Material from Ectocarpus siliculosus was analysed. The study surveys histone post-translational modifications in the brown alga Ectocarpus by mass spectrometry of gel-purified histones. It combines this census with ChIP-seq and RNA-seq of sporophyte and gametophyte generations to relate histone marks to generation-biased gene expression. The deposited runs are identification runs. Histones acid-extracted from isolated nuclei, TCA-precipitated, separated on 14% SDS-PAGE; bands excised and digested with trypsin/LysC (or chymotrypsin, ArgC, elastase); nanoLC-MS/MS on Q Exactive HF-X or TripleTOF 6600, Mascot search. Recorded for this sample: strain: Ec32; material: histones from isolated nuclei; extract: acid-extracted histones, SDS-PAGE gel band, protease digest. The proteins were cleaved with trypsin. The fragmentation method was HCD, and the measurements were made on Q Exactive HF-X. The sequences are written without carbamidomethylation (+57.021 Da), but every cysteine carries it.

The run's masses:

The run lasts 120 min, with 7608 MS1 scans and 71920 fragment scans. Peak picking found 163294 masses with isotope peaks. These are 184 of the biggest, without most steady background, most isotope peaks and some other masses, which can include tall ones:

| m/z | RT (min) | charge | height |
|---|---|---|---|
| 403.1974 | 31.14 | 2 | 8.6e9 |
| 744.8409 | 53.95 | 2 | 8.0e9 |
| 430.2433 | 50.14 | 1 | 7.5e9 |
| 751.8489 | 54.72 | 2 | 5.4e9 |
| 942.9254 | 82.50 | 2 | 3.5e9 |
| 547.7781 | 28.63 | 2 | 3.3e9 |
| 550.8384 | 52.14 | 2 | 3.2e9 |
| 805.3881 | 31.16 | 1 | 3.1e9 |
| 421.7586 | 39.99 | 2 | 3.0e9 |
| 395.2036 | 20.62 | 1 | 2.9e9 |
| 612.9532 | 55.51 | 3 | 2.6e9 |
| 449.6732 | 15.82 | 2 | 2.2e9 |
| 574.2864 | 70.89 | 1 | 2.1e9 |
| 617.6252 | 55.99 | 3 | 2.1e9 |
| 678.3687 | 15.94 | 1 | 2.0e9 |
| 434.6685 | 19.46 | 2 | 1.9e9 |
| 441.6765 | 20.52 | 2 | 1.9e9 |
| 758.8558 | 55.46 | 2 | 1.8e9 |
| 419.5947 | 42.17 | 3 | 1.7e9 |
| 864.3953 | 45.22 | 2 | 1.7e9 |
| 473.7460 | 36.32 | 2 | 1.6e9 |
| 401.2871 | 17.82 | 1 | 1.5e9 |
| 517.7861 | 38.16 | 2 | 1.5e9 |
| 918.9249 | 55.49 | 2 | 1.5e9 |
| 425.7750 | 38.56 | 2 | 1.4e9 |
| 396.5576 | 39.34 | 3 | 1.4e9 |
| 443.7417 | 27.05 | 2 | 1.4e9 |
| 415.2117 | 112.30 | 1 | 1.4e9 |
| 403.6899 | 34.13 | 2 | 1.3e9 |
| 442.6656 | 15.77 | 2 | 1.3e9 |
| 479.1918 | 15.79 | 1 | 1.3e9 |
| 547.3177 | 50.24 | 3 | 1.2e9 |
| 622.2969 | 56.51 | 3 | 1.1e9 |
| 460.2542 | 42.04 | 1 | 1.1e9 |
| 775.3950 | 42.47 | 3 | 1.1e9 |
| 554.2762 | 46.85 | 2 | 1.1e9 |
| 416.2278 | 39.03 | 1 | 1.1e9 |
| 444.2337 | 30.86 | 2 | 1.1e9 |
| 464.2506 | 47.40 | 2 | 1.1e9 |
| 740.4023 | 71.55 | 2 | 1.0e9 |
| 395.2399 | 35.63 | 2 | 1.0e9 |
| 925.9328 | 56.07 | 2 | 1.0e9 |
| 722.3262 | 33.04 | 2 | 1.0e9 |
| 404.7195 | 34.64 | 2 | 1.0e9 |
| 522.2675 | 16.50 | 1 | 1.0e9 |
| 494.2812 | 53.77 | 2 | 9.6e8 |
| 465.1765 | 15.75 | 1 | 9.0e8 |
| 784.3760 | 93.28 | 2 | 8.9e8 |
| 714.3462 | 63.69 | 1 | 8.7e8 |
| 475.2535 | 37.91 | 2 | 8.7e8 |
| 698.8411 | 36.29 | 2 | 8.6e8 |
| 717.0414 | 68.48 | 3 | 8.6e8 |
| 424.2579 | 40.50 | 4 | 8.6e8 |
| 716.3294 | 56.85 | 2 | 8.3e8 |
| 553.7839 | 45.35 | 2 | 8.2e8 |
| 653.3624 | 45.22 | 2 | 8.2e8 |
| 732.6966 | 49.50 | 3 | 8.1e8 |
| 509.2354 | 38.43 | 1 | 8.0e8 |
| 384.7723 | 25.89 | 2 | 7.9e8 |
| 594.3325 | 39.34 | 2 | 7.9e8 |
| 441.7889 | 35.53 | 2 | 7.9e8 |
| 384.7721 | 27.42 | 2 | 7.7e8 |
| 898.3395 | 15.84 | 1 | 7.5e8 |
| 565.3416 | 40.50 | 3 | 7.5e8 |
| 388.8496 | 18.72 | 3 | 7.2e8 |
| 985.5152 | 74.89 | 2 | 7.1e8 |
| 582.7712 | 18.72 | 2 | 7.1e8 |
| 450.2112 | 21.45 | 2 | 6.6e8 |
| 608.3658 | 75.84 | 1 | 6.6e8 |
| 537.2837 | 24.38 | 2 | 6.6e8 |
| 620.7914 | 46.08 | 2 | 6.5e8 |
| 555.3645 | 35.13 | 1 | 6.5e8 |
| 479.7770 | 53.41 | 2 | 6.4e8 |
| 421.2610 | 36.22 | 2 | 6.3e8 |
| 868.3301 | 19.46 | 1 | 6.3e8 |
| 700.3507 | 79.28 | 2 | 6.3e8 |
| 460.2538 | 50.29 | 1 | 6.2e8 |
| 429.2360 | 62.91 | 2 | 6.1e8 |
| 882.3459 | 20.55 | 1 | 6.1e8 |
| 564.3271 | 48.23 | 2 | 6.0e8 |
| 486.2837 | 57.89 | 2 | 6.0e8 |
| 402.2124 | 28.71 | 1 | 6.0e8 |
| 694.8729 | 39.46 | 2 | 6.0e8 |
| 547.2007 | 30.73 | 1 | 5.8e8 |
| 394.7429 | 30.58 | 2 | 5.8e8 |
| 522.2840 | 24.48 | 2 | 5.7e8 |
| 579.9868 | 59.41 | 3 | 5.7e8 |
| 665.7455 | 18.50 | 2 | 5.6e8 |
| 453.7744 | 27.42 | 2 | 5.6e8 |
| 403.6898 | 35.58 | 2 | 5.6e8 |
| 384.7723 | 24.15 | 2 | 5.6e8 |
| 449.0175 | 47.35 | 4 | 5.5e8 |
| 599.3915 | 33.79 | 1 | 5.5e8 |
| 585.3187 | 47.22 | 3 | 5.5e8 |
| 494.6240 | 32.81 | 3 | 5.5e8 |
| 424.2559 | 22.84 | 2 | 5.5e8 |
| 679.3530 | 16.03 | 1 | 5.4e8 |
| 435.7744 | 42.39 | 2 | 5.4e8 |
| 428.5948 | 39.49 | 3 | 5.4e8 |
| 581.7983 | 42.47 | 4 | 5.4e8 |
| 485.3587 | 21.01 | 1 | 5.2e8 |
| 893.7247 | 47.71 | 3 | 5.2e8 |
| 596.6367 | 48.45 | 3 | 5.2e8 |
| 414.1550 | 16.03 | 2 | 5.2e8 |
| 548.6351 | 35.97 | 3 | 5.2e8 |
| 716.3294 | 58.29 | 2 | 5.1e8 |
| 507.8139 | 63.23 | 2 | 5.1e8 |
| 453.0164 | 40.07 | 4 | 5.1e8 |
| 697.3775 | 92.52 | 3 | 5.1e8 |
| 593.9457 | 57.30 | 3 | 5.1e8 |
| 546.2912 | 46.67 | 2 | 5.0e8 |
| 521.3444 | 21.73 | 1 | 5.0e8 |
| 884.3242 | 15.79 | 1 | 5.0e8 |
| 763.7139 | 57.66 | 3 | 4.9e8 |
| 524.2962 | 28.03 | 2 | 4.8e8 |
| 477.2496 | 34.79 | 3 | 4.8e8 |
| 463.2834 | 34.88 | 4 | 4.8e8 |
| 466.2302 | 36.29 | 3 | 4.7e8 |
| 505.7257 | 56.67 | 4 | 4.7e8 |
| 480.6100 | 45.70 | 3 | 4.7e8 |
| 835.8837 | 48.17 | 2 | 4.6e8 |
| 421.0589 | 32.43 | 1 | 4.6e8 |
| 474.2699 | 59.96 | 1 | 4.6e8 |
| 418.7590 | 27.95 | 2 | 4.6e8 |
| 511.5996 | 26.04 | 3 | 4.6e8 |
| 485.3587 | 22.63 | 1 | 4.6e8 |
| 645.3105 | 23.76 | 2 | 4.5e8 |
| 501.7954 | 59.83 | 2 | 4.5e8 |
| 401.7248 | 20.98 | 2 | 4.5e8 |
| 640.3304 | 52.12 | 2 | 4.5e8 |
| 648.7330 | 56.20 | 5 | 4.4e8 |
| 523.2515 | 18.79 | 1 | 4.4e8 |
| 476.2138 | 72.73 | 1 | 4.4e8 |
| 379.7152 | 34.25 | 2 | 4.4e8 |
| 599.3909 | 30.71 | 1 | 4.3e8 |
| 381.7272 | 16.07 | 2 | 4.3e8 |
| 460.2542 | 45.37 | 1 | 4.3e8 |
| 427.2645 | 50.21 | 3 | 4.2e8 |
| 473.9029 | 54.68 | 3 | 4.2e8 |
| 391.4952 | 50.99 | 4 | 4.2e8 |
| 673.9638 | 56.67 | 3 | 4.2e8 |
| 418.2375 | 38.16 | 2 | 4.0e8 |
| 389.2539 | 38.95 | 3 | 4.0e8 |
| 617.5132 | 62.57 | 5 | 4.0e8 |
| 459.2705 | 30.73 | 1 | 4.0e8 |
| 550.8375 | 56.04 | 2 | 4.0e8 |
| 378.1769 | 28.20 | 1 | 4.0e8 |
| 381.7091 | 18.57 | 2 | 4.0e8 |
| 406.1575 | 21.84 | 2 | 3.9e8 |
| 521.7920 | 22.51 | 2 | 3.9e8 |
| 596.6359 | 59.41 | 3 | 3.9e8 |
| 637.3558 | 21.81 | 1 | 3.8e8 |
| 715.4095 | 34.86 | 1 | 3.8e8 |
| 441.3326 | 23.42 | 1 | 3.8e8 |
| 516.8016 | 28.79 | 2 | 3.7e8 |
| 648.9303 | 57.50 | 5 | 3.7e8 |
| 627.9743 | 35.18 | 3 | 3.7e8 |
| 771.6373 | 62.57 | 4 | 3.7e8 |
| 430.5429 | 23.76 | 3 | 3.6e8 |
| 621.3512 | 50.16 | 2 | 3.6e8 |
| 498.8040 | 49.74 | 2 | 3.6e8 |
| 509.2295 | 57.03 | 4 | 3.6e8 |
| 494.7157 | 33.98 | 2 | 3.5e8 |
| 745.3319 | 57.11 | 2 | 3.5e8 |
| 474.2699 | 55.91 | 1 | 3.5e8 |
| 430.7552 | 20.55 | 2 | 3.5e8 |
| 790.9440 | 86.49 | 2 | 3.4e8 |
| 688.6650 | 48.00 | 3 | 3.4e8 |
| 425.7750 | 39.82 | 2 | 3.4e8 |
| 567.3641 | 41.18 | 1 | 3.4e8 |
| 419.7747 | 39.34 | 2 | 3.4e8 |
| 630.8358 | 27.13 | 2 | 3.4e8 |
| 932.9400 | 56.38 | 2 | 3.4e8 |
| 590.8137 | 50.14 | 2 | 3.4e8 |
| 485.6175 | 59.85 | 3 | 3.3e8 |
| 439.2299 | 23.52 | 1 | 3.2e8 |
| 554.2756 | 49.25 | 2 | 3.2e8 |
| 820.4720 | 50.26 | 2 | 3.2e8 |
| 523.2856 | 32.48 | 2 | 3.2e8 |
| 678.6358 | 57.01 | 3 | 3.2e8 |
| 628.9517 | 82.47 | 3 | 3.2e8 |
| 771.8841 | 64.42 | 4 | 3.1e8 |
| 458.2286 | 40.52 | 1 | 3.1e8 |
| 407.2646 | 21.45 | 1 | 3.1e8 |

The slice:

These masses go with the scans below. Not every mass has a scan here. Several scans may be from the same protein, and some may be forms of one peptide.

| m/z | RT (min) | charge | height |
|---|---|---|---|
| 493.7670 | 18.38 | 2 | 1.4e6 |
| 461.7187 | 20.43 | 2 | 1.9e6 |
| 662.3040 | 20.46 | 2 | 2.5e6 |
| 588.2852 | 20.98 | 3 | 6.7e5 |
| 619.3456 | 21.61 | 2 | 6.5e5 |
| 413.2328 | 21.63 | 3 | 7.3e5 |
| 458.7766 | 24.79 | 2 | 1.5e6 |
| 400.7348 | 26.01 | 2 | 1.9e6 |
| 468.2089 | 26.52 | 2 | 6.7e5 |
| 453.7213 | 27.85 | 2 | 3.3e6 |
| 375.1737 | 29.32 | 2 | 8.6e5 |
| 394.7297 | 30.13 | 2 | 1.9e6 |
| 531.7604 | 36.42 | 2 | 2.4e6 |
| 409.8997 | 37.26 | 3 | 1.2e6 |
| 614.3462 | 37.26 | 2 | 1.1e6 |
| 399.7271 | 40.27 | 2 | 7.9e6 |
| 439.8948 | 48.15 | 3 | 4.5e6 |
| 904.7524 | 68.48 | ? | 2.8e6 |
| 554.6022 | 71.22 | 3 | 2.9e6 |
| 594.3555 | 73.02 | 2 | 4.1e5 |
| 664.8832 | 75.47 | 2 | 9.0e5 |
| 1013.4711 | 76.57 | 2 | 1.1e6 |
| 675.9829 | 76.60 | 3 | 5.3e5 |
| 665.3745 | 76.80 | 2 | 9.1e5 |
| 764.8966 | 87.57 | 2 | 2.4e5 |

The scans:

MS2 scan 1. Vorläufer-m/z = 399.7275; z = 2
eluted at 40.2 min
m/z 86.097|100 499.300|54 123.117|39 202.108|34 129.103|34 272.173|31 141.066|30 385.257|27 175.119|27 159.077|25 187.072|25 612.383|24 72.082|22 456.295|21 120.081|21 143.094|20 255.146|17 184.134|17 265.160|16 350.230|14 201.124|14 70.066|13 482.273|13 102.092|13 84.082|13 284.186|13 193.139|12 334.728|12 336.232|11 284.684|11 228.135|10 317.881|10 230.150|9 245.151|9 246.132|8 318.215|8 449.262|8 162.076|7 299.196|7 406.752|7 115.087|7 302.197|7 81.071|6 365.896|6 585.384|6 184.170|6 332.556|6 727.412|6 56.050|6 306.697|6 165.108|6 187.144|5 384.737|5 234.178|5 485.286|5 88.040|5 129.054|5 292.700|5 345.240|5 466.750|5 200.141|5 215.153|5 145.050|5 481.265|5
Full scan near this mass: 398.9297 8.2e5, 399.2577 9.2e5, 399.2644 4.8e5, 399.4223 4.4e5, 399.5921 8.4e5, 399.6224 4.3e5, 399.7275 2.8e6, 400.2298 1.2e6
Ions assigned:
y1 +R 175.12
y2 +P 272.17
y3 +L 385.26
y4 +N 499.30
y5 +L 612.38
y5++ 306.70
y6 +D 727.41
b2 +AD 187.07
y2-NH3 255.15
y4-NH3 482.27
a2 159.08
immonium P 70.07
immonium L/I 86.10
immonium D 88.04
Ranking:
* ADLNLPR: 99%
Protein: Phosphoglycerate kinase (Esi_0007_0171, D8LRT8)

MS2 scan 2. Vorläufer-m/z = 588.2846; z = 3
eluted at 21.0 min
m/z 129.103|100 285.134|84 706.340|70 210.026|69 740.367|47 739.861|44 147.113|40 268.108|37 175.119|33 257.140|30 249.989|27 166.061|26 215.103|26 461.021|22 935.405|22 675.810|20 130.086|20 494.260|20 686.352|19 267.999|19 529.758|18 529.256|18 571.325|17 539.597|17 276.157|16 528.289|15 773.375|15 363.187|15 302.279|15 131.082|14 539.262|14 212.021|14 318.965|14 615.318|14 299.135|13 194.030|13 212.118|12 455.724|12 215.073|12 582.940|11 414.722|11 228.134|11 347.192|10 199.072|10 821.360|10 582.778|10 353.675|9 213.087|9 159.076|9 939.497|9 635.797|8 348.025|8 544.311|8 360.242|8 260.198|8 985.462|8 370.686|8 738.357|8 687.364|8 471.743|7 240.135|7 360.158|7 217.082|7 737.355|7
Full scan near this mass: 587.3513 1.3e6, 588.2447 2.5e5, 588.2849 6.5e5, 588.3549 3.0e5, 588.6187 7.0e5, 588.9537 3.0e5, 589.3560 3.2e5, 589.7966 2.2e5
Ions assigned:
y1 +K 147.11
y2 +E 276.16
y3 +A 347.19
y4 +F 494.26
y6 +PD 706.34
y6++ 353.68
y7 +D 821.36
y8 +N 935.41
y10++ +TK 582.78
y12++ +GE 675.81
y13++ +K 739.86
y14+++ +H 539.26
b2 +FH 285.13
b7++ 414.72
b8++ +N 471.74
b9++ +D 529.26
y1-H2O 129.10
y1-NH3 130.09
a2 257.14
int PDF 360.16
b9++ M+1 529.76
y14+++ M+1 539.60
y13++ M+1 740.37
Ranking:
* FHKGETKNDPDFAEK: 99%
Protein: Phosphoglycerate kinase (Esi_0007_0171, D8LRT8)

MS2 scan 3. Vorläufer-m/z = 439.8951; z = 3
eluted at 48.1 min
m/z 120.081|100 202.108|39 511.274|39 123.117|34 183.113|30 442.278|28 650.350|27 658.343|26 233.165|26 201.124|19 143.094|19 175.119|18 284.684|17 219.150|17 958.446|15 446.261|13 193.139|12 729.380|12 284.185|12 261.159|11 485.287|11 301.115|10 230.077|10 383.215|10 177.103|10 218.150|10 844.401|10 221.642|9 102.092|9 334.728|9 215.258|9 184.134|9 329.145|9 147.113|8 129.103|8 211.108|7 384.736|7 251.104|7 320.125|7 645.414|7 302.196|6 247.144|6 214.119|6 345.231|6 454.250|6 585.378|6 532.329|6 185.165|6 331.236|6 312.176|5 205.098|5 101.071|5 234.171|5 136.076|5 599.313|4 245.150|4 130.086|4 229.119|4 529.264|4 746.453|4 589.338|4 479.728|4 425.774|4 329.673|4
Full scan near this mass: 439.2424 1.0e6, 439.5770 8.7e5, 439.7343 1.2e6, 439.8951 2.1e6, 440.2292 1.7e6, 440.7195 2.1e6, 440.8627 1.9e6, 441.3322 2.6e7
Ions assigned:
y1 +R 175.12
y2 +H 312.18
y3 +A 383.22
y4 +A 454.25
y5 +G 511.27
y6 +F 658.34
y6++ 329.67
y7 +A 729.38
y8 +D 844.40
y9 +N 958.45
y9++ 479.73
y10++ +V 529.26
b2 +IF 261.16
a2 233.17
int NDA 301.12
int VND 329.15
immonium F 120.08
Ranking:
* IFVNDAFGAAHR: 99%
Protein: Phosphoglycerate kinase (Esi_0007_0171, D8LRT8)

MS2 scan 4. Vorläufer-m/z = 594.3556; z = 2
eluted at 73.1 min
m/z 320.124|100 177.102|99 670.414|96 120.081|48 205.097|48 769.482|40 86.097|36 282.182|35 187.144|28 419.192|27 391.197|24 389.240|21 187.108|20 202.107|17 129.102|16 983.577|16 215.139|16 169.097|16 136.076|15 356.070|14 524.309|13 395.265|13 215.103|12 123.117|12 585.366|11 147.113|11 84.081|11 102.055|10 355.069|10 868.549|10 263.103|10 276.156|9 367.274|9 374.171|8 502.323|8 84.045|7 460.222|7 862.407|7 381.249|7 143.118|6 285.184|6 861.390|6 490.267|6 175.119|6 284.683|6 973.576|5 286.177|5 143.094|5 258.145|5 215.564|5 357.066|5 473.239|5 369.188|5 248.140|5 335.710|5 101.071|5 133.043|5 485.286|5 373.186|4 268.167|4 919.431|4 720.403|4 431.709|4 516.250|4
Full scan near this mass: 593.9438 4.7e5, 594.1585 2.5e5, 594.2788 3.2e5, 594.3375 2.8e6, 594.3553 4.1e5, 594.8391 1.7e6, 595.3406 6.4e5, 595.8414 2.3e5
Ions assigned:
y1 +K 147.11
y2 +E 276.16
y3 +I 389.24
y5 +PV 585.37
y9 973.58
b2 +TL 215.14
b3 +A 286.18
y1-H2O 129.10
y2-H2O 258.15
b3-H2O 268.17
a2 187.14
immonium E-H2O 84.05
immonium K-NH3 84.08
immonium L/I 86.10
immonium E 102.06
immonium F 120.08
Ranking:
* TLAFAVPVIEK: 99%
Protein: RNA helicase (Esi_0048_0042, D7G2L3)
Likely also present: GFDVVPAIIEK (2+), giving b2 205.10, b3 320.12, b4 419.19, y4 502.32, y6 670.41, y7 769.48, y8 868.55, y9 983.58

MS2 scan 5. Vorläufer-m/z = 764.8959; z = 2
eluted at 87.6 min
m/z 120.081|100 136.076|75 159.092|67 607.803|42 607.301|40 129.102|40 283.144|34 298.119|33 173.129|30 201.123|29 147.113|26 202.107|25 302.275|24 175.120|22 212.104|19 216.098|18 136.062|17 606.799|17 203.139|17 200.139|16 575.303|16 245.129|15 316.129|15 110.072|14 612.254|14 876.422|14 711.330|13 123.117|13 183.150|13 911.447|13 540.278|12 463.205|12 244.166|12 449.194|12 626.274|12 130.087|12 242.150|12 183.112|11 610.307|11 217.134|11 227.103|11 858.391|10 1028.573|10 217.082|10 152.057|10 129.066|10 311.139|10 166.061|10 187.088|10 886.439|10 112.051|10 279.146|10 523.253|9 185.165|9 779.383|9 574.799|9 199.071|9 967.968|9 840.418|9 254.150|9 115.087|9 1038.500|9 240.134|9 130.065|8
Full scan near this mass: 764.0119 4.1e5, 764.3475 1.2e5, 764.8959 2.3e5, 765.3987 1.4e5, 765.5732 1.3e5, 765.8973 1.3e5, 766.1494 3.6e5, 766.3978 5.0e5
Ions assigned: none made
Ranking: unassigned

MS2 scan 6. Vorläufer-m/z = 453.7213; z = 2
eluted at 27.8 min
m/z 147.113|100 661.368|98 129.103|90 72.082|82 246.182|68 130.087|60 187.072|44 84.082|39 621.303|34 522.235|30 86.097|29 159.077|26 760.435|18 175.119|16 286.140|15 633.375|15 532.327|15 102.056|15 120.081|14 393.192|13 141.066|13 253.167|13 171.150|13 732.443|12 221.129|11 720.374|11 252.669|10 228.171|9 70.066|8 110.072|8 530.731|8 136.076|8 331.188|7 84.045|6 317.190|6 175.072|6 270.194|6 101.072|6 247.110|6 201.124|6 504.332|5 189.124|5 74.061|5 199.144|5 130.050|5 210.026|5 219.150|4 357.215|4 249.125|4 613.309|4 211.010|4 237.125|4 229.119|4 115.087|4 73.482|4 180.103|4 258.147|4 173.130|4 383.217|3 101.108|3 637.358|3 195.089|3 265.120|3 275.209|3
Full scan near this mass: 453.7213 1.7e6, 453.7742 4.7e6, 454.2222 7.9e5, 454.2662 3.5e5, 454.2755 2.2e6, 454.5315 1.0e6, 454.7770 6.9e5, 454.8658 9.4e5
Ions assigned:
y1 +R 175.12
y3 +SM 393.19
y4 +E 522.24
y5 +V 621.30
y6 +V 720.37
b2 +GE 187.07
b3 +V 286.14
a2 159.08
a3 258.15
immonium V 72.08
immonium E-H2O 84.05
immonium E 102.06
Ranking:
* GEVVESMR: 99%
Protein: Phosphoglycerate kinase (Esi_0007_0171, D8LRT8)
Likely also present: LRYVEVK (2+), giving y1 147.11, y2 246.18, b2 270.19, b4 532.33, y5 637.36, b5 661.37, b6 760.44

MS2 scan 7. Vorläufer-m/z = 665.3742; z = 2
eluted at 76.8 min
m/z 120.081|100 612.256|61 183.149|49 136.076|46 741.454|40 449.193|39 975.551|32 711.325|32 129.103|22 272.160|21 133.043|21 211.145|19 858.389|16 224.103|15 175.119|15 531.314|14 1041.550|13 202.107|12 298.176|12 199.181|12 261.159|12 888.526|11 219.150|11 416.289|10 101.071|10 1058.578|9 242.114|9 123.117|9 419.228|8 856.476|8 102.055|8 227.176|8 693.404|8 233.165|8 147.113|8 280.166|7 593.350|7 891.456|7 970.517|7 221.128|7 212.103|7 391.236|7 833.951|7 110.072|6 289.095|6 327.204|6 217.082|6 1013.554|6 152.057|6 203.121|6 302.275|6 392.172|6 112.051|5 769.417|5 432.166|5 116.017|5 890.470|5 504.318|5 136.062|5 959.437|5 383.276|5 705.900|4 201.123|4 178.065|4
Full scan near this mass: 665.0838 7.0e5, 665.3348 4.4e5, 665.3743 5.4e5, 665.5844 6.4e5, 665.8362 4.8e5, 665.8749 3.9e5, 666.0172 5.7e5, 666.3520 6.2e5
Ions assigned:
y1 +K 147.11
y4 +GVI 416.29
y5 +N(deam) 531.31
y7 +PL 741.45
y8 +F 888.53
y9 +S 975.55
y11++ +PI 593.35
b3 +GSP 242.11
y1-H2O 129.10
b3-H2O 224.10
int SPI-H2O 280.17
int SPI 298.18
immonium F 120.08
Ranking:
* GSPISFPLN(deam)GVIK: 98%
Protein: peptidylprolyl isomerase (FKB5, D7FR20)

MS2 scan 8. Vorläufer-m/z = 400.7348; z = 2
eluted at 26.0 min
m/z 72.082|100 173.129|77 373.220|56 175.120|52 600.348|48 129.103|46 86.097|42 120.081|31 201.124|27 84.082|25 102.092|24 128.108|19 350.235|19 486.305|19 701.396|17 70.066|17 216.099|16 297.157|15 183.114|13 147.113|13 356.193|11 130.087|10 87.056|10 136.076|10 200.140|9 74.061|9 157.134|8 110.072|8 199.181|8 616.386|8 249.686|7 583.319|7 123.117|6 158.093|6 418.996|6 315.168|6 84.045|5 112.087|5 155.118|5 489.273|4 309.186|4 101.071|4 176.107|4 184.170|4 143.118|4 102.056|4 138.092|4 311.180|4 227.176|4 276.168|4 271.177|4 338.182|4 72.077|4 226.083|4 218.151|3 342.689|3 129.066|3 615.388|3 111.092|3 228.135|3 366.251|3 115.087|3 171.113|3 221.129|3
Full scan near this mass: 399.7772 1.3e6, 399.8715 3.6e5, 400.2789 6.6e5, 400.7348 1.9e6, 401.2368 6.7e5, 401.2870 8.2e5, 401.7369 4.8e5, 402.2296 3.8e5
Ions assigned:
y1 +R 175.12
y2 +T 276.17
y3 +P 373.22
y4 +L 486.31
y5 +N 600.35
y6 +T 701.40
b2 +VT 201.12
b3 +N 315.17
y1-NH3 158.09
y3-NH3 356.19
y5-NH3 583.32
y6-NH3++ 342.69
b2-H2O 183.11
b3-H2O 297.16
a2 173.13
int NL-CO 200.14
int TN 216.10
int NL 228.14
immonium P 70.07
immonium V 72.08
immonium T 74.06
immonium L/I 86.10
immonium N 87.06
immonium R-NH3 112.09
Ranking:
* VTNLPTR: 99%
Protein: Mitogen-activated protein kinase (MAPK, D8LNL4)

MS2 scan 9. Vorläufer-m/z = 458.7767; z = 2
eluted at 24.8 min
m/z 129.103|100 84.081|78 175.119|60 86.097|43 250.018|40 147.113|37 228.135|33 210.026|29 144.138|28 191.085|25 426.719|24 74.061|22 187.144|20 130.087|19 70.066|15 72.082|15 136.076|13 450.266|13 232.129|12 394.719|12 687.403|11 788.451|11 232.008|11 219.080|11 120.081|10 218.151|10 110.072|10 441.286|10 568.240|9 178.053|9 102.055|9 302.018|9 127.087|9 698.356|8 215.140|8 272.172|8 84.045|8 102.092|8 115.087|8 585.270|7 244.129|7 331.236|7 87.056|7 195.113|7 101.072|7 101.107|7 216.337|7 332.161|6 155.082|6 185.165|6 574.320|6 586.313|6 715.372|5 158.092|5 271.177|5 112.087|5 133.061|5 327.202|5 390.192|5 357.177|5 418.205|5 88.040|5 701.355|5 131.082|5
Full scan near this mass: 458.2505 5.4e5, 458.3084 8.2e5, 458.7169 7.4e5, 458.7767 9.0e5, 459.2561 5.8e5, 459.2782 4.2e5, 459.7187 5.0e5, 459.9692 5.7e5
Ions assigned:
y1 +K 147.11
y2 +A 218.15
y3 +L 331.24
y5 +QD 574.32
y6 +I 687.40
y7 +T 788.45
y1-H2O 129.10
y1-NH3 130.09
a1 101.11
precursor-NH3++ 450.27
immonium T 74.06
immonium Q-NH3 84.05
immonium K-NH3 84.08
immonium L/I 86.10
immonium D 88.04
immonium Q 101.07
Ranking:
* KTIQDLAK: 99%
Protein: Phosphoglycerate kinase (Esi_0007_0171, D8LRT8)

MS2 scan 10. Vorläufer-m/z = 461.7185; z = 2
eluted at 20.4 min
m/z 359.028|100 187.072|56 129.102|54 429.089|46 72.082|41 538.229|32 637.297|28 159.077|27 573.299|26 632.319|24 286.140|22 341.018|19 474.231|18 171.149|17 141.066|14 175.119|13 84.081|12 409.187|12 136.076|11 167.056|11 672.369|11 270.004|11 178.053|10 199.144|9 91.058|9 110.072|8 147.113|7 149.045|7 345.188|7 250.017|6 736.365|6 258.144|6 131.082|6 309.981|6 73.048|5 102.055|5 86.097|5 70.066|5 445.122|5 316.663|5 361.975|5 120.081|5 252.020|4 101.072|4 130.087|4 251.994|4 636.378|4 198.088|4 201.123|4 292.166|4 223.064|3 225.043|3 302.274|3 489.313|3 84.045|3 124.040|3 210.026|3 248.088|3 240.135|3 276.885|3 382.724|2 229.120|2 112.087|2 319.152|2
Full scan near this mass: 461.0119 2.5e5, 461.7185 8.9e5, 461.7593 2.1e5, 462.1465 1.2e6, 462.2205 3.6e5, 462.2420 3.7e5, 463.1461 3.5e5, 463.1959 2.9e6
Relative to scan 6, this peptide measures about 15.99 Da heavier. Recurring here: that scan's b2, b3 and y1. Moved by the same mass: scan 6's y3 to 409.19, y4 to 538.23, y5 to 637.30, y6 to 736.37.
Ions assigned:
y1 +R 175.12
y3 +SM(ox) 409.19
y4 +E 538.23
y5 +V 637.30
y5++ 319.15
y6 +V 736.37
b2 +GE 187.07
b3 +V 286.14
y3-CH4SO 345.19
y4-CH4SO 474.23
y5-CH4SO 573.30
y6-CH4SO 672.37
a2 159.08
a3 258.14
immonium V 72.08
immonium E-H2O 84.05
immonium E 102.06
immonium R-NH3 112.09
Ranking:
* GEVVESM(ox)R: 99%
Protein: Phosphoglycerate kinase (Esi_0007_0171, D8LRT8)

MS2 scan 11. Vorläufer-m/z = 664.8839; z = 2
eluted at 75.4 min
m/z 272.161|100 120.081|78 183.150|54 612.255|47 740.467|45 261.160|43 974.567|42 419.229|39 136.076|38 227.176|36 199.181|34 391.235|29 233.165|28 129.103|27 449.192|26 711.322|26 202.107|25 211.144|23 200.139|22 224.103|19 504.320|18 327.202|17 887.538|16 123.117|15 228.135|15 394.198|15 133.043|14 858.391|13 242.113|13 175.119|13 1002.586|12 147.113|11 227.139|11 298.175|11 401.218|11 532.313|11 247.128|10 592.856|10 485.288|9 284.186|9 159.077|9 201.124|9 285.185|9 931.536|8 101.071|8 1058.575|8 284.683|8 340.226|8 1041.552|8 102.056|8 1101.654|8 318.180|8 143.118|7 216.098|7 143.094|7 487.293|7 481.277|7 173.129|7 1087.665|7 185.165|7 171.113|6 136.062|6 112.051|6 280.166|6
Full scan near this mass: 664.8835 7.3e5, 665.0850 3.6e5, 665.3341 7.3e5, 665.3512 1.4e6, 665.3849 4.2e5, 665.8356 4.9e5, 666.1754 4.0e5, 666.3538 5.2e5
Compared with scan 7, the neutral mass is about 0.98 Da lighter. Shared peaks include that scan's b3 and y1. Moved by the same mass, divided by the ion's charge: scan 7's y7 to 740.47, y8 to 887.54, y9 to 974.57, y11++ to 592.86.
Ions assigned:
y1 +K 147.11
y7 740.47
y8 +F 887.54
y9 +S 974.57
y11++ +PI 592.86
b3 +GSP 242.11
y1-H2O 129.10
b3-H2O 224.10
immonium F 120.08
Ranking:
* GSPISFPLNGVIK: 99%
Protein: peptidylprolyl isomerase (FKB5, D7FR20)

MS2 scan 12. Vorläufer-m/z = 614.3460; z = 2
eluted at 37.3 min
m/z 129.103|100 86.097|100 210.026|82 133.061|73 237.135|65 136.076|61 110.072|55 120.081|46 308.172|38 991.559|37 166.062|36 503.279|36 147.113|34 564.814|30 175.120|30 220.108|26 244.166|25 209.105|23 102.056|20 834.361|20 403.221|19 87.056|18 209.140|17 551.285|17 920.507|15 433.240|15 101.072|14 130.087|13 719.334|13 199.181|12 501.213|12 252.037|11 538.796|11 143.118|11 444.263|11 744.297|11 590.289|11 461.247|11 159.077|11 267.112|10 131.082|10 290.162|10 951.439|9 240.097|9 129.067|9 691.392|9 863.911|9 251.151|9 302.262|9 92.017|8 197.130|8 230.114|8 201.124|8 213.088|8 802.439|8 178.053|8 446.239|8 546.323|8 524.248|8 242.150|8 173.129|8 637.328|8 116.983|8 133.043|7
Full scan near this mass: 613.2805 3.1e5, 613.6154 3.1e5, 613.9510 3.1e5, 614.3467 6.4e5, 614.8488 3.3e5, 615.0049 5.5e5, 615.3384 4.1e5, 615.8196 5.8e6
Ions assigned:
y1 +K 147.11
y4 +TNA 433.24
y5 +I 546.32
y9 991.56
y10++ +H 564.81
b2 +VH 237.14
b3 +A 308.17
y1-H2O 129.10
y1-NH3 130.09
y2-NH3 201.12
b3-H2O 290.16
a2 209.14
int AFQV 446.24
immonium L/I 86.10
immonium N 87.06
immonium Q 101.07
immonium H 110.07
immonium F 120.08
Ranking:
* VHAFQVITNAK: 99%
Protein: Mitogen-activated protein kinase (MAPK, D8LNL4)
Likely also present: THNDEFYVDEEGQTR (3+), giving y1 175.12, y4 461.25, y5 590.29, y6 719.33, b6 744.30, y7 834.36

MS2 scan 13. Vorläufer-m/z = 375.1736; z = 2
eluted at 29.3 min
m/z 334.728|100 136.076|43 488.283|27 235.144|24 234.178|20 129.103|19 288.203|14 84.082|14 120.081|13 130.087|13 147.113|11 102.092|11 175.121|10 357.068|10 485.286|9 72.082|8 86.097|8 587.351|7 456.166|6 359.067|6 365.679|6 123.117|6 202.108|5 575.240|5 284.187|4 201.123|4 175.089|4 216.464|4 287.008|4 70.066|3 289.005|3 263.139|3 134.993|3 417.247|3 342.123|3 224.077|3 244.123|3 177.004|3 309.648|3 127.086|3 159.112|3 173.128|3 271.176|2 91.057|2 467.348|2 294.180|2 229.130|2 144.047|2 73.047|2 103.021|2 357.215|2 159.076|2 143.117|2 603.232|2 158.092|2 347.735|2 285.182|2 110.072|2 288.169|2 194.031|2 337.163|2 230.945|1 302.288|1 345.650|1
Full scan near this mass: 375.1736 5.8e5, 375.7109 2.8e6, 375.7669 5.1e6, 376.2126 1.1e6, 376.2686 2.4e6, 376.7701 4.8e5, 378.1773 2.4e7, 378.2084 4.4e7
Ions assigned: none made
Ranking: unknown

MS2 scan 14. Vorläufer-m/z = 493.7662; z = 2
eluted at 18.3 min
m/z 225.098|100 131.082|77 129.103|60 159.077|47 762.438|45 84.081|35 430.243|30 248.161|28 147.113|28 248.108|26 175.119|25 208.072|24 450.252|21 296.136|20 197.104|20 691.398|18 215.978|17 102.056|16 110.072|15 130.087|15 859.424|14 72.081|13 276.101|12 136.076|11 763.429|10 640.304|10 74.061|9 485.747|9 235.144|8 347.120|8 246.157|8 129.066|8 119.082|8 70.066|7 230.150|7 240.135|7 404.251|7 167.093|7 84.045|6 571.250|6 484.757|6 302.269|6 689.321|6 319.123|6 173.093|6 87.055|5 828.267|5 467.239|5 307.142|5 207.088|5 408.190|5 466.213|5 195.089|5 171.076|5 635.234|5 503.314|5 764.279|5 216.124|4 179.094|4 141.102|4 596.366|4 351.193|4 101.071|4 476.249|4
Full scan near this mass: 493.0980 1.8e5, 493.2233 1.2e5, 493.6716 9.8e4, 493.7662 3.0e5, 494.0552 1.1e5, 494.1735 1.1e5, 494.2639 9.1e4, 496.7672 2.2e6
Ions assigned:
y1 +K 147.11
y2 +T 248.16
y4 +GV 404.25
y7 +STV 691.40
y8 +A 762.44
y9++ +H 450.25
b2 +SH 225.10
b3 +A 296.14
b7 640.30
y1-H2O 129.10
y1-NH3 130.09
y2-H2O 230.15
b2-H2O 207.09
a2 197.10
immonium V 72.08
immonium T 74.06
immonium K-NH3 84.08
immonium H 110.07
Ranking:
* SHASTVGVTK: 99%
Protein: Phosphoglycerate kinase (Esi_0007_0171, D8LRT8)

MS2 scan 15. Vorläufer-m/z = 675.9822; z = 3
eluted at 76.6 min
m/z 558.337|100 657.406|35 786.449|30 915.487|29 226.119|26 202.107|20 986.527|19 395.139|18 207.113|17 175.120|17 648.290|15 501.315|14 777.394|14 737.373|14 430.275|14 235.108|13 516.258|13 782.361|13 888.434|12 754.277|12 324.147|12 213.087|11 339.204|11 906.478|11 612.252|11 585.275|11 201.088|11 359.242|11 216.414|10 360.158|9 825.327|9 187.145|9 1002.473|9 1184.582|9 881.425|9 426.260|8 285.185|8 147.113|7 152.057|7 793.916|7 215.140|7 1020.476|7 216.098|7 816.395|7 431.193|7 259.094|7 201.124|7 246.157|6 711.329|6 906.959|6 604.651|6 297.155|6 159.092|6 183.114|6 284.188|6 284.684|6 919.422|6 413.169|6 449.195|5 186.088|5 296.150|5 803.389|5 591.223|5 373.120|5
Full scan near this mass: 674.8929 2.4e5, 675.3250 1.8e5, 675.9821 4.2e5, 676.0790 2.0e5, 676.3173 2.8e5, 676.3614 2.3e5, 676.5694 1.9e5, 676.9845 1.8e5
Ions assigned:
y1 +R 175.12
y2 +A 246.16
y3 +I 359.24
y4 +A 430.28
y5 +A 501.32
y6 +G 558.34
y7 +V 657.41
y8 +E 786.45
y9 +E 915.49
y10 +A 986.53
b2 +AY 235.11
b3 +C 395.14
b7 825.33
y12-NH3 1184.58
a2 207.11
int AE 201.09
int PD 213.09
int SQ 216.10
int EE 259.09
int PDF 360.16
int CPD 373.12
int PDFA 431.19
Ranking:
* AYCPDFASQAEEVGAAIAR: 99%
Protein: Hydrolase, alpha/beta fold family (Esi_0108_0070, D7FHI3)

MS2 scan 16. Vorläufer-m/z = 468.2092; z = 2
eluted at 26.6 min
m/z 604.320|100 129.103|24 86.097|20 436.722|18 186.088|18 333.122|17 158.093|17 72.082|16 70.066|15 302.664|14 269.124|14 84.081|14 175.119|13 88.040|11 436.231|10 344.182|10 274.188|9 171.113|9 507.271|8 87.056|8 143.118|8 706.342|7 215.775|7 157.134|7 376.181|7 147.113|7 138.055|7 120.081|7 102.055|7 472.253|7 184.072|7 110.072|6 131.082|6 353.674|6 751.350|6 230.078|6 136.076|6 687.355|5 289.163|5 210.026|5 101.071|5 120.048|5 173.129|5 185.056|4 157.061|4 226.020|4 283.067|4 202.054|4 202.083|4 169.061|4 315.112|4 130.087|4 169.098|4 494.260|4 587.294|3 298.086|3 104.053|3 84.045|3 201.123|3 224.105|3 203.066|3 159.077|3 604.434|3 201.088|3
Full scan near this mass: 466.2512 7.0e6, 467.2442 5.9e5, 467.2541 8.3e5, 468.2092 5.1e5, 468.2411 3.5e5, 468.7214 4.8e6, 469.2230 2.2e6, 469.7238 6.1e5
Against scan 2, the neutral mass is about 827.43 Da lighter. Recurring here: that scan's y1, y4, y6 and y6++.
Ions assigned:
y1 +K 147.11
y4 +FAE 494.26
y6 +PD 706.34
y6++ 353.67
b2 +ND 230.08
y1-H2O 129.10
y1-NH3 130.09
a1 87.06
a2 202.08
immonium P 70.07
immonium E-H2O 84.05
immonium K-NH3 84.08
immonium D 88.04
immonium E 102.06
immonium F 120.08
Ranking:
* NDPDFAEK: 85%
* something unlisted: 15%
Protein: Phosphoglycerate kinase (Esi_0007_0171, D8LRT8)
Likely also present: NAM(ox)PAFGGR (2+), giving y1 175.12, b2 186.09, y3 289.16, b3 333.12, y4 436.23, y5 507.27, y6 604.32

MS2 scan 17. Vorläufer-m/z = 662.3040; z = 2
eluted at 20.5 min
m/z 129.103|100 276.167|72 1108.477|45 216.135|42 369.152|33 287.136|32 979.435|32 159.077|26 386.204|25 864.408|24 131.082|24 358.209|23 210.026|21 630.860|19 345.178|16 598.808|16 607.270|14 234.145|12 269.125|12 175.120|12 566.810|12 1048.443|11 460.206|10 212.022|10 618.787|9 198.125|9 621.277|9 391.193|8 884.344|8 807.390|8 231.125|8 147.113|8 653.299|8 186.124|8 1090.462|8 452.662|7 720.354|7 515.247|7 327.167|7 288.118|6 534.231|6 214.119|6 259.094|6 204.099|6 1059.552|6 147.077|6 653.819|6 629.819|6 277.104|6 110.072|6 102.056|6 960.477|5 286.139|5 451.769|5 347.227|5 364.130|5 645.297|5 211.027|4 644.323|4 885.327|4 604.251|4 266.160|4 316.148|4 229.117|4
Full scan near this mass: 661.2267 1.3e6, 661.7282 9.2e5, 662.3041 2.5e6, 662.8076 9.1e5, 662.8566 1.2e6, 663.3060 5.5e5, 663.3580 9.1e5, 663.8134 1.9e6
Ions assigned:
y1 +R 175.12
y2 +T 276.17
y3 +D 391.19
y5 +TD 607.27
y6 +I 720.35
y7 +S 807.39
y8 +G 864.41
y9 +D 979.44
y10 +E 1108.48
y11++ +K 618.79
b2 +SK 216.14
b3 +E 345.18
b4 +D 460.21
b10 1048.44
y10-H2O 1090.46
b2-H2O 198.13
b3-H2O 327.17
precursor-H2O++ 653.30
immonium E 102.06
Ranking:
* SKEDGSITDDTR: 99%
Protein: Phosphoglycerate kinase (Esi_0007_0171, D8LRT8)

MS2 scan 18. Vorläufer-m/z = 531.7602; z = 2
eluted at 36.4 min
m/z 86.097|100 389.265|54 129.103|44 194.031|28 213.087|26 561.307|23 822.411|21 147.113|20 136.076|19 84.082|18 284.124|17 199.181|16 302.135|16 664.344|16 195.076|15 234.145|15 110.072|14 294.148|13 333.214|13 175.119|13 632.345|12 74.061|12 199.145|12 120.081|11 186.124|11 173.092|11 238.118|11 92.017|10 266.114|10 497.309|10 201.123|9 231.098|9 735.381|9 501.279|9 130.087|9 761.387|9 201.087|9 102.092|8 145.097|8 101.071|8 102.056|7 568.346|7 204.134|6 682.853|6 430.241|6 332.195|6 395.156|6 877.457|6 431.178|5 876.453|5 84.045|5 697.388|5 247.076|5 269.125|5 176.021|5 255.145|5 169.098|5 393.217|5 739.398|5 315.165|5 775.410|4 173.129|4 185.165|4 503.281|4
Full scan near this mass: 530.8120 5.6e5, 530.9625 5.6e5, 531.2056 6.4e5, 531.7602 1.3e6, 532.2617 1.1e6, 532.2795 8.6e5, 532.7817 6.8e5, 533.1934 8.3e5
Ions assigned:
y1 +K 147.11
y5 632.35
y6 +E 761.39
b2 +TE 231.10
b3 +A 302.14
b4 +E 431.18
y1-H2O 129.10
y1-NH3 130.09
y2-NH3 201.12
b2-H2O 213.09
b3-H2O 284.12
a1 74.06
immonium E-H2O 84.05
immonium K-NH3 84.08
immonium L/I 86.10
immonium E 102.06
Ranking:
* TEAELDWAK: 95%
Protein: Uncharacterized protein (Esi_0281_0033, D8LK70)
Likely also present: GAISAYASAPR (2+), giving y1 175.12, y4 430.24, y5 501.28, y6 664.34, y7 735.38, y8 822.41

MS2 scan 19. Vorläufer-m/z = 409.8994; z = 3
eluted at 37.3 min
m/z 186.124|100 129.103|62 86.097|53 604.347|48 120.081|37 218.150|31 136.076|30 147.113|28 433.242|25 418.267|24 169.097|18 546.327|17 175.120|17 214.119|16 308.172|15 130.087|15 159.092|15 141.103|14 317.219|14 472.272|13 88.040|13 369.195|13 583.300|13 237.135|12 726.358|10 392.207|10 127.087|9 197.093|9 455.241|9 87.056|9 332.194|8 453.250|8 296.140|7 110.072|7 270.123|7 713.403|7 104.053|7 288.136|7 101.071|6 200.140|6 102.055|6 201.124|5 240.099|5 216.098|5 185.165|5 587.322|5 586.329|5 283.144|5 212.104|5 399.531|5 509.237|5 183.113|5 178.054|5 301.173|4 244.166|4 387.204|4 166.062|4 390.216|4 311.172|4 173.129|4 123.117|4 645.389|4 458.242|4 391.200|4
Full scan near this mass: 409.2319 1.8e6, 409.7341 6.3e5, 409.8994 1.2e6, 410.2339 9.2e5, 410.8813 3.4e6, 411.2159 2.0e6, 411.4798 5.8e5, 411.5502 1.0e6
The same neutral mass as scan 12, in a different charge state and at about the same time. The peaks in common include that scan's b2, b3, y1, y4 and y5.
Ions assigned:
y1 +K 147.11
y2 +A 218.15
y3 +N 332.19
y4 +T 433.24
y5 +I 546.33
y6 +V 645.39
b2 +VH 237.14
b3 +A 308.17
b4 +F 455.24
b5 +Q 583.30
y1-H2O 129.10
y1-NH3 130.09
y2-H2O 200.14
y2-NH3 201.12
immonium L/I 86.10
immonium N 87.06
immonium Q 101.07
immonium H 110.07
immonium F 120.08
Ranking:
* VHAFQVITNAK: 99%
Protein: Mitogen-activated protein kinase (MAPK, D8LNL4)

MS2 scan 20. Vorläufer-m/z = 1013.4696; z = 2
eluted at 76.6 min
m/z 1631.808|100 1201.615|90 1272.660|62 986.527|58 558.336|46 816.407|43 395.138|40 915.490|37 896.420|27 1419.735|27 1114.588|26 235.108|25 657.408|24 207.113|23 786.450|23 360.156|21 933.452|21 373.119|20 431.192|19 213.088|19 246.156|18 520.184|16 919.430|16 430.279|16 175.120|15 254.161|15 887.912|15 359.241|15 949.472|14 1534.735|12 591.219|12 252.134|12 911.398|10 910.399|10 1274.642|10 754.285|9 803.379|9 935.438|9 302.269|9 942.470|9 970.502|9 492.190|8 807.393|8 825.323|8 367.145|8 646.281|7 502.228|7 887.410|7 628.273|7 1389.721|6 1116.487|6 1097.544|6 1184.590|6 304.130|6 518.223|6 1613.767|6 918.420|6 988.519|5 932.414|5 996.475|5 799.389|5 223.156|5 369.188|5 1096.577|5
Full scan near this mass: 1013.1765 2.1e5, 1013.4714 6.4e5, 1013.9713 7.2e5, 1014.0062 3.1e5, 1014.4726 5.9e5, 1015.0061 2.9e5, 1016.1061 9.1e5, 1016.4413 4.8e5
The same neutral mass as scan 15, in a different charge state and at about the same time. The peaks in common include that scan's y2, y3, y4, y6, y7, y8, y9 and y10.
Ions assigned:
y1 +R 175.12
y2 +A 246.16
y3 +I 359.24
y4 +A 430.28
y6 +GA 558.34
y7 +V 657.41
y8 +E 786.45
y9 +E 915.49
y10 +A 986.53
y11 +Q 1114.59
y12 +S 1201.62
y13 +A 1272.66
y14 +F 1419.74
y15 +D 1534.74
y16 +P 1631.81
y16++ 816.41
y17++ +C 896.42
b2 +AY 235.11
b3 +C 395.14
b4 +P 492.19
b6 +DF 754.29
b7 +A 825.32
y11-H2O 1096.58
y12-NH3 1184.59
y16-H2O++ 807.39
y17-H2O++ 887.41
y17-NH3++ 887.91
a2 207.11
a3 367.15
int PD 213.09
int PDF 360.16
int CPD 373.12
int PDFA 431.19
int PDFAS 518.22
int CPDF 520.18
int PDFASQ 646.28
Ranking:
* AYCPDFASQAEEVGAAIAR: 99%
Protein: Hydrolase, alpha/beta fold family (Esi_0108_0070, D7FHI3)

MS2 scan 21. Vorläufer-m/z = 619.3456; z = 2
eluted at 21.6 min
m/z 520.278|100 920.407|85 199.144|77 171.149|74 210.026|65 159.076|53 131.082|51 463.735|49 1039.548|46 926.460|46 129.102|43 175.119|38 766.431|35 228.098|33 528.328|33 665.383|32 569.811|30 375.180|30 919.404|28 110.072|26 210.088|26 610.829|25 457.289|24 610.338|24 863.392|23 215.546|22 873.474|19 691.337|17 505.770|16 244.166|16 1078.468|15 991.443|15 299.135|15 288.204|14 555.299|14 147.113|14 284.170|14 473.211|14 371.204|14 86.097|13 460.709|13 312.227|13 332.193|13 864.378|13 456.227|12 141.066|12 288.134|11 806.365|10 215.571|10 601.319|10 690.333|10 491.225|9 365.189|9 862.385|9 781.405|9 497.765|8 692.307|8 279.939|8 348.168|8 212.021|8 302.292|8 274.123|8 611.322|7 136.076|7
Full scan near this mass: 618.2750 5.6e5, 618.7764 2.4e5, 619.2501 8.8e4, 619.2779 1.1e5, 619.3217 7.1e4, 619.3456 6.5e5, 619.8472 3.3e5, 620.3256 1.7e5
Ions assigned:
y1 +K 147.11
y2 +P 244.17
y4 +GR 457.29
y5 +A 528.33
y6 +H 665.38
y7 +T 766.43
y8 +C 926.46
y8++ 463.74
y9 +L 1039.55
y9++ 520.28
y10++ +V 569.81
b2 +VV 199.14
b3 +L 312.23
b7 781.41
b9++ +GR 497.77
y1-H2O 129.10
b5-H2O 555.30
a2 171.15
precursor-H2O++ 610.34
precursor-NH3++ 610.83
int LC 274.12
immonium L/I 86.10
immonium H 110.07
Ranking:
* VVLCTHAGRPK: 99%
Protein: Phosphoglycerate kinase (Esi_0007_0171, D8LRT8)

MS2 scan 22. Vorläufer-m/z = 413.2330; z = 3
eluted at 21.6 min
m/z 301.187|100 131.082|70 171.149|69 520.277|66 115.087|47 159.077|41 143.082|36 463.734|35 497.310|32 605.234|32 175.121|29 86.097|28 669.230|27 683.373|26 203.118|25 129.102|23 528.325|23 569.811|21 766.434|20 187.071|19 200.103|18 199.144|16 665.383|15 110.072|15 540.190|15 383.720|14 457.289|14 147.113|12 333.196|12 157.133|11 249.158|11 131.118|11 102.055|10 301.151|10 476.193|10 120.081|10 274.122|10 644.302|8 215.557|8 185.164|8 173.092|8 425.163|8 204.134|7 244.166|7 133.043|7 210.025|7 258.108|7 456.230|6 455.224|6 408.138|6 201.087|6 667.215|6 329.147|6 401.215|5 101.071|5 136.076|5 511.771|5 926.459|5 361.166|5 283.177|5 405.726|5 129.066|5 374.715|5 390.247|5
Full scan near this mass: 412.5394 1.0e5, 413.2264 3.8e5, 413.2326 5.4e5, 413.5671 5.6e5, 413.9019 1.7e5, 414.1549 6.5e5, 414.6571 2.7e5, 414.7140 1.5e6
Same neutral mass as scan 21, in a different charge state and at about the same time. Shared peaks include that scan's y4, y5, y6, y7, y8, y8++, y9++ and y10++.
Ions assigned:
y1 +K 147.11
y2 +P 244.17
y4 +GR 457.29
y5 +A 528.33
y6 +H 665.38
y6++ 333.20
y7 +T 766.43
y7++ 383.72
y8 +C 926.46
y8++ 463.73
y9++ +L 520.28
y10++ +V 569.81
b2 +VV 199.14
y1-H2O 129.10
y7-H2O++ 374.72
y8-NH3++ 455.22
a2 171.15
immonium L/I 86.10
immonium H 110.07
immonium C(cam) 133.04
Ranking:
* VVLCTHAGRPK: 99%
Protein: Phosphoglycerate kinase (Esi_0007_0171, D8LRT8)

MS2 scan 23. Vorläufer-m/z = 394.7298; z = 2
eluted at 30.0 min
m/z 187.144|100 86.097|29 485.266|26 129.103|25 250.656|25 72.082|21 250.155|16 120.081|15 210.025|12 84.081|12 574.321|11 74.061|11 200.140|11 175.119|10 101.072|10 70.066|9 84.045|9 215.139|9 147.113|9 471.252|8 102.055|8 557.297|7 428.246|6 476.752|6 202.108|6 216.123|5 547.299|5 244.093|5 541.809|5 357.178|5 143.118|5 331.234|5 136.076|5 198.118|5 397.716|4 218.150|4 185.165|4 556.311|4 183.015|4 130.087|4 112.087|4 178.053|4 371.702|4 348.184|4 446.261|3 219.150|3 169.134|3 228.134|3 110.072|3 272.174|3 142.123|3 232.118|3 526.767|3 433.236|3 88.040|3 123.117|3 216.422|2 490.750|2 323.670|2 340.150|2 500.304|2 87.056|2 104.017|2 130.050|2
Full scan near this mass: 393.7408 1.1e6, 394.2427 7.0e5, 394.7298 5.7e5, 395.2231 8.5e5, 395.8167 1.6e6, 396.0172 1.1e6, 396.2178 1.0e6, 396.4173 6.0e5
Relative to scan 9, the neutral mass is about 128.09 Da lighter. Recurring here: that scan's y1, y2, y3 and y5.
Ions assigned:
y1 +K 147.11
y2 +A 218.15
y3 +L 331.23
y4 +D 446.26
y5 +Q 574.32
b2 +TI 215.14
y1-H2O 129.10
y1-NH3 130.09
y2-H2O 200.14
y4-H2O 428.25
y5-H2O 556.31
y5-NH3 557.30
a1 74.06
a2 187.14
int IQD 357.18
immonium Q-NH3 84.05
immonium K-NH3 84.08
immonium L/I 86.10
immonium D 88.04
immonium Q 101.07
Ranking:
* TIQDLAK: 99%
Protein: Phosphoglycerate kinase (Esi_0007_0171, D8LRT8)

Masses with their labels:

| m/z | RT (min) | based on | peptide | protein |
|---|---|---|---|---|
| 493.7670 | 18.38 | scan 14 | SHASTVGVTK | Phosphoglycerate kinase (D8LRT8) |
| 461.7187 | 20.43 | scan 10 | GEVVESM(ox)R | Phosphoglycerate kinase (D8LRT8) |
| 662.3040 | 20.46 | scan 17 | SKEDGSITDDTR | Phosphoglycerate kinase (D8LRT8) |
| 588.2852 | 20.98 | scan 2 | FHKGETKNDPDFAEK | Phosphoglycerate kinase (D8LRT8) |
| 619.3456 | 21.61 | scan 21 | VVLCTHAGRPK | Phosphoglycerate kinase (D8LRT8) |
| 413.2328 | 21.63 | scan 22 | VVLCTHAGRPK | Phosphoglycerate kinase (D8LRT8) |
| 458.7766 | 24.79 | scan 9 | KTIQDLAK | Phosphoglycerate kinase (D8LRT8) |
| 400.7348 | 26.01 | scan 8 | VTNLPTR | MAPK |
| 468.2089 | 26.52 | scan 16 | NDPDFAEK | Phosphoglycerate kinase (D8LRT8) |
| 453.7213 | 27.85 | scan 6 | GEVVESMR | Phosphoglycerate kinase (D8LRT8) |
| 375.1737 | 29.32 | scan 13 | unknown | - |
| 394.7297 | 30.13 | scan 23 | TIQDLAK | Phosphoglycerate kinase (D8LRT8) |
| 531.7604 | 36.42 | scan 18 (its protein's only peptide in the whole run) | TEAELDWAK | Uncharacterized protein (D8LK70) (rests on one peptide) |
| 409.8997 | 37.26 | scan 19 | VHAFQVITNAK | MAPK |
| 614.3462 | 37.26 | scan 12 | VHAFQVITNAK | MAPK |
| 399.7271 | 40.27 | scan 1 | ADLNLPR | Phosphoglycerate kinase (D8LRT8) |
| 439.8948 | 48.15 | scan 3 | IFVNDAFGAAHR | Phosphoglycerate kinase (D8LRT8) |
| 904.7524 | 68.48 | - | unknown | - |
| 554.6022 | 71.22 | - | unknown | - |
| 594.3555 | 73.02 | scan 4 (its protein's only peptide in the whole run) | TLAFAVPVIEK | RNA helicase (D7G2L3) (rests on one peptide) |
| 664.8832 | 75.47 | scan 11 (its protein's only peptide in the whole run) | GSPISFPLNGVIK | FKB5 (rests on one peptide) |
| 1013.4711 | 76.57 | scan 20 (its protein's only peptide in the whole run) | AYCPDFASQAEEVGAAIAR | Hydrolase, alpha/beta fold family (D7FHI3) (rests on one peptide) |
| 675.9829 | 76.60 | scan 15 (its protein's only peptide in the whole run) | AYCPDFASQAEEVGAAIAR | Hydrolase, alpha/beta fold family (D7FHI3) (rests on one peptide) |
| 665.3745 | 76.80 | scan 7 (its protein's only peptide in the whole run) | GSPISFPLN(deam)GVIK | FKB5 (rests on one peptide) |
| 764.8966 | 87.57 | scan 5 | unknown | - |

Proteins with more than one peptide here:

- Scans 1, 2, 3, 6, 9, 10, 14, 16, 17, 21, 22 and 23: 10 peptides of Phosphoglycerate kinase (Esi_0007_0171, D8LRT8). These scans cover residues 30-37, 50-68, 86-104, 149-163 and 170-191 of its 427 residues.
- Scans 8, 12 and 19: 2 peptides of Mitogen-activated protein kinase (MAPK, D8LNL4). These scans cover residues 65-82 of its 656 residues.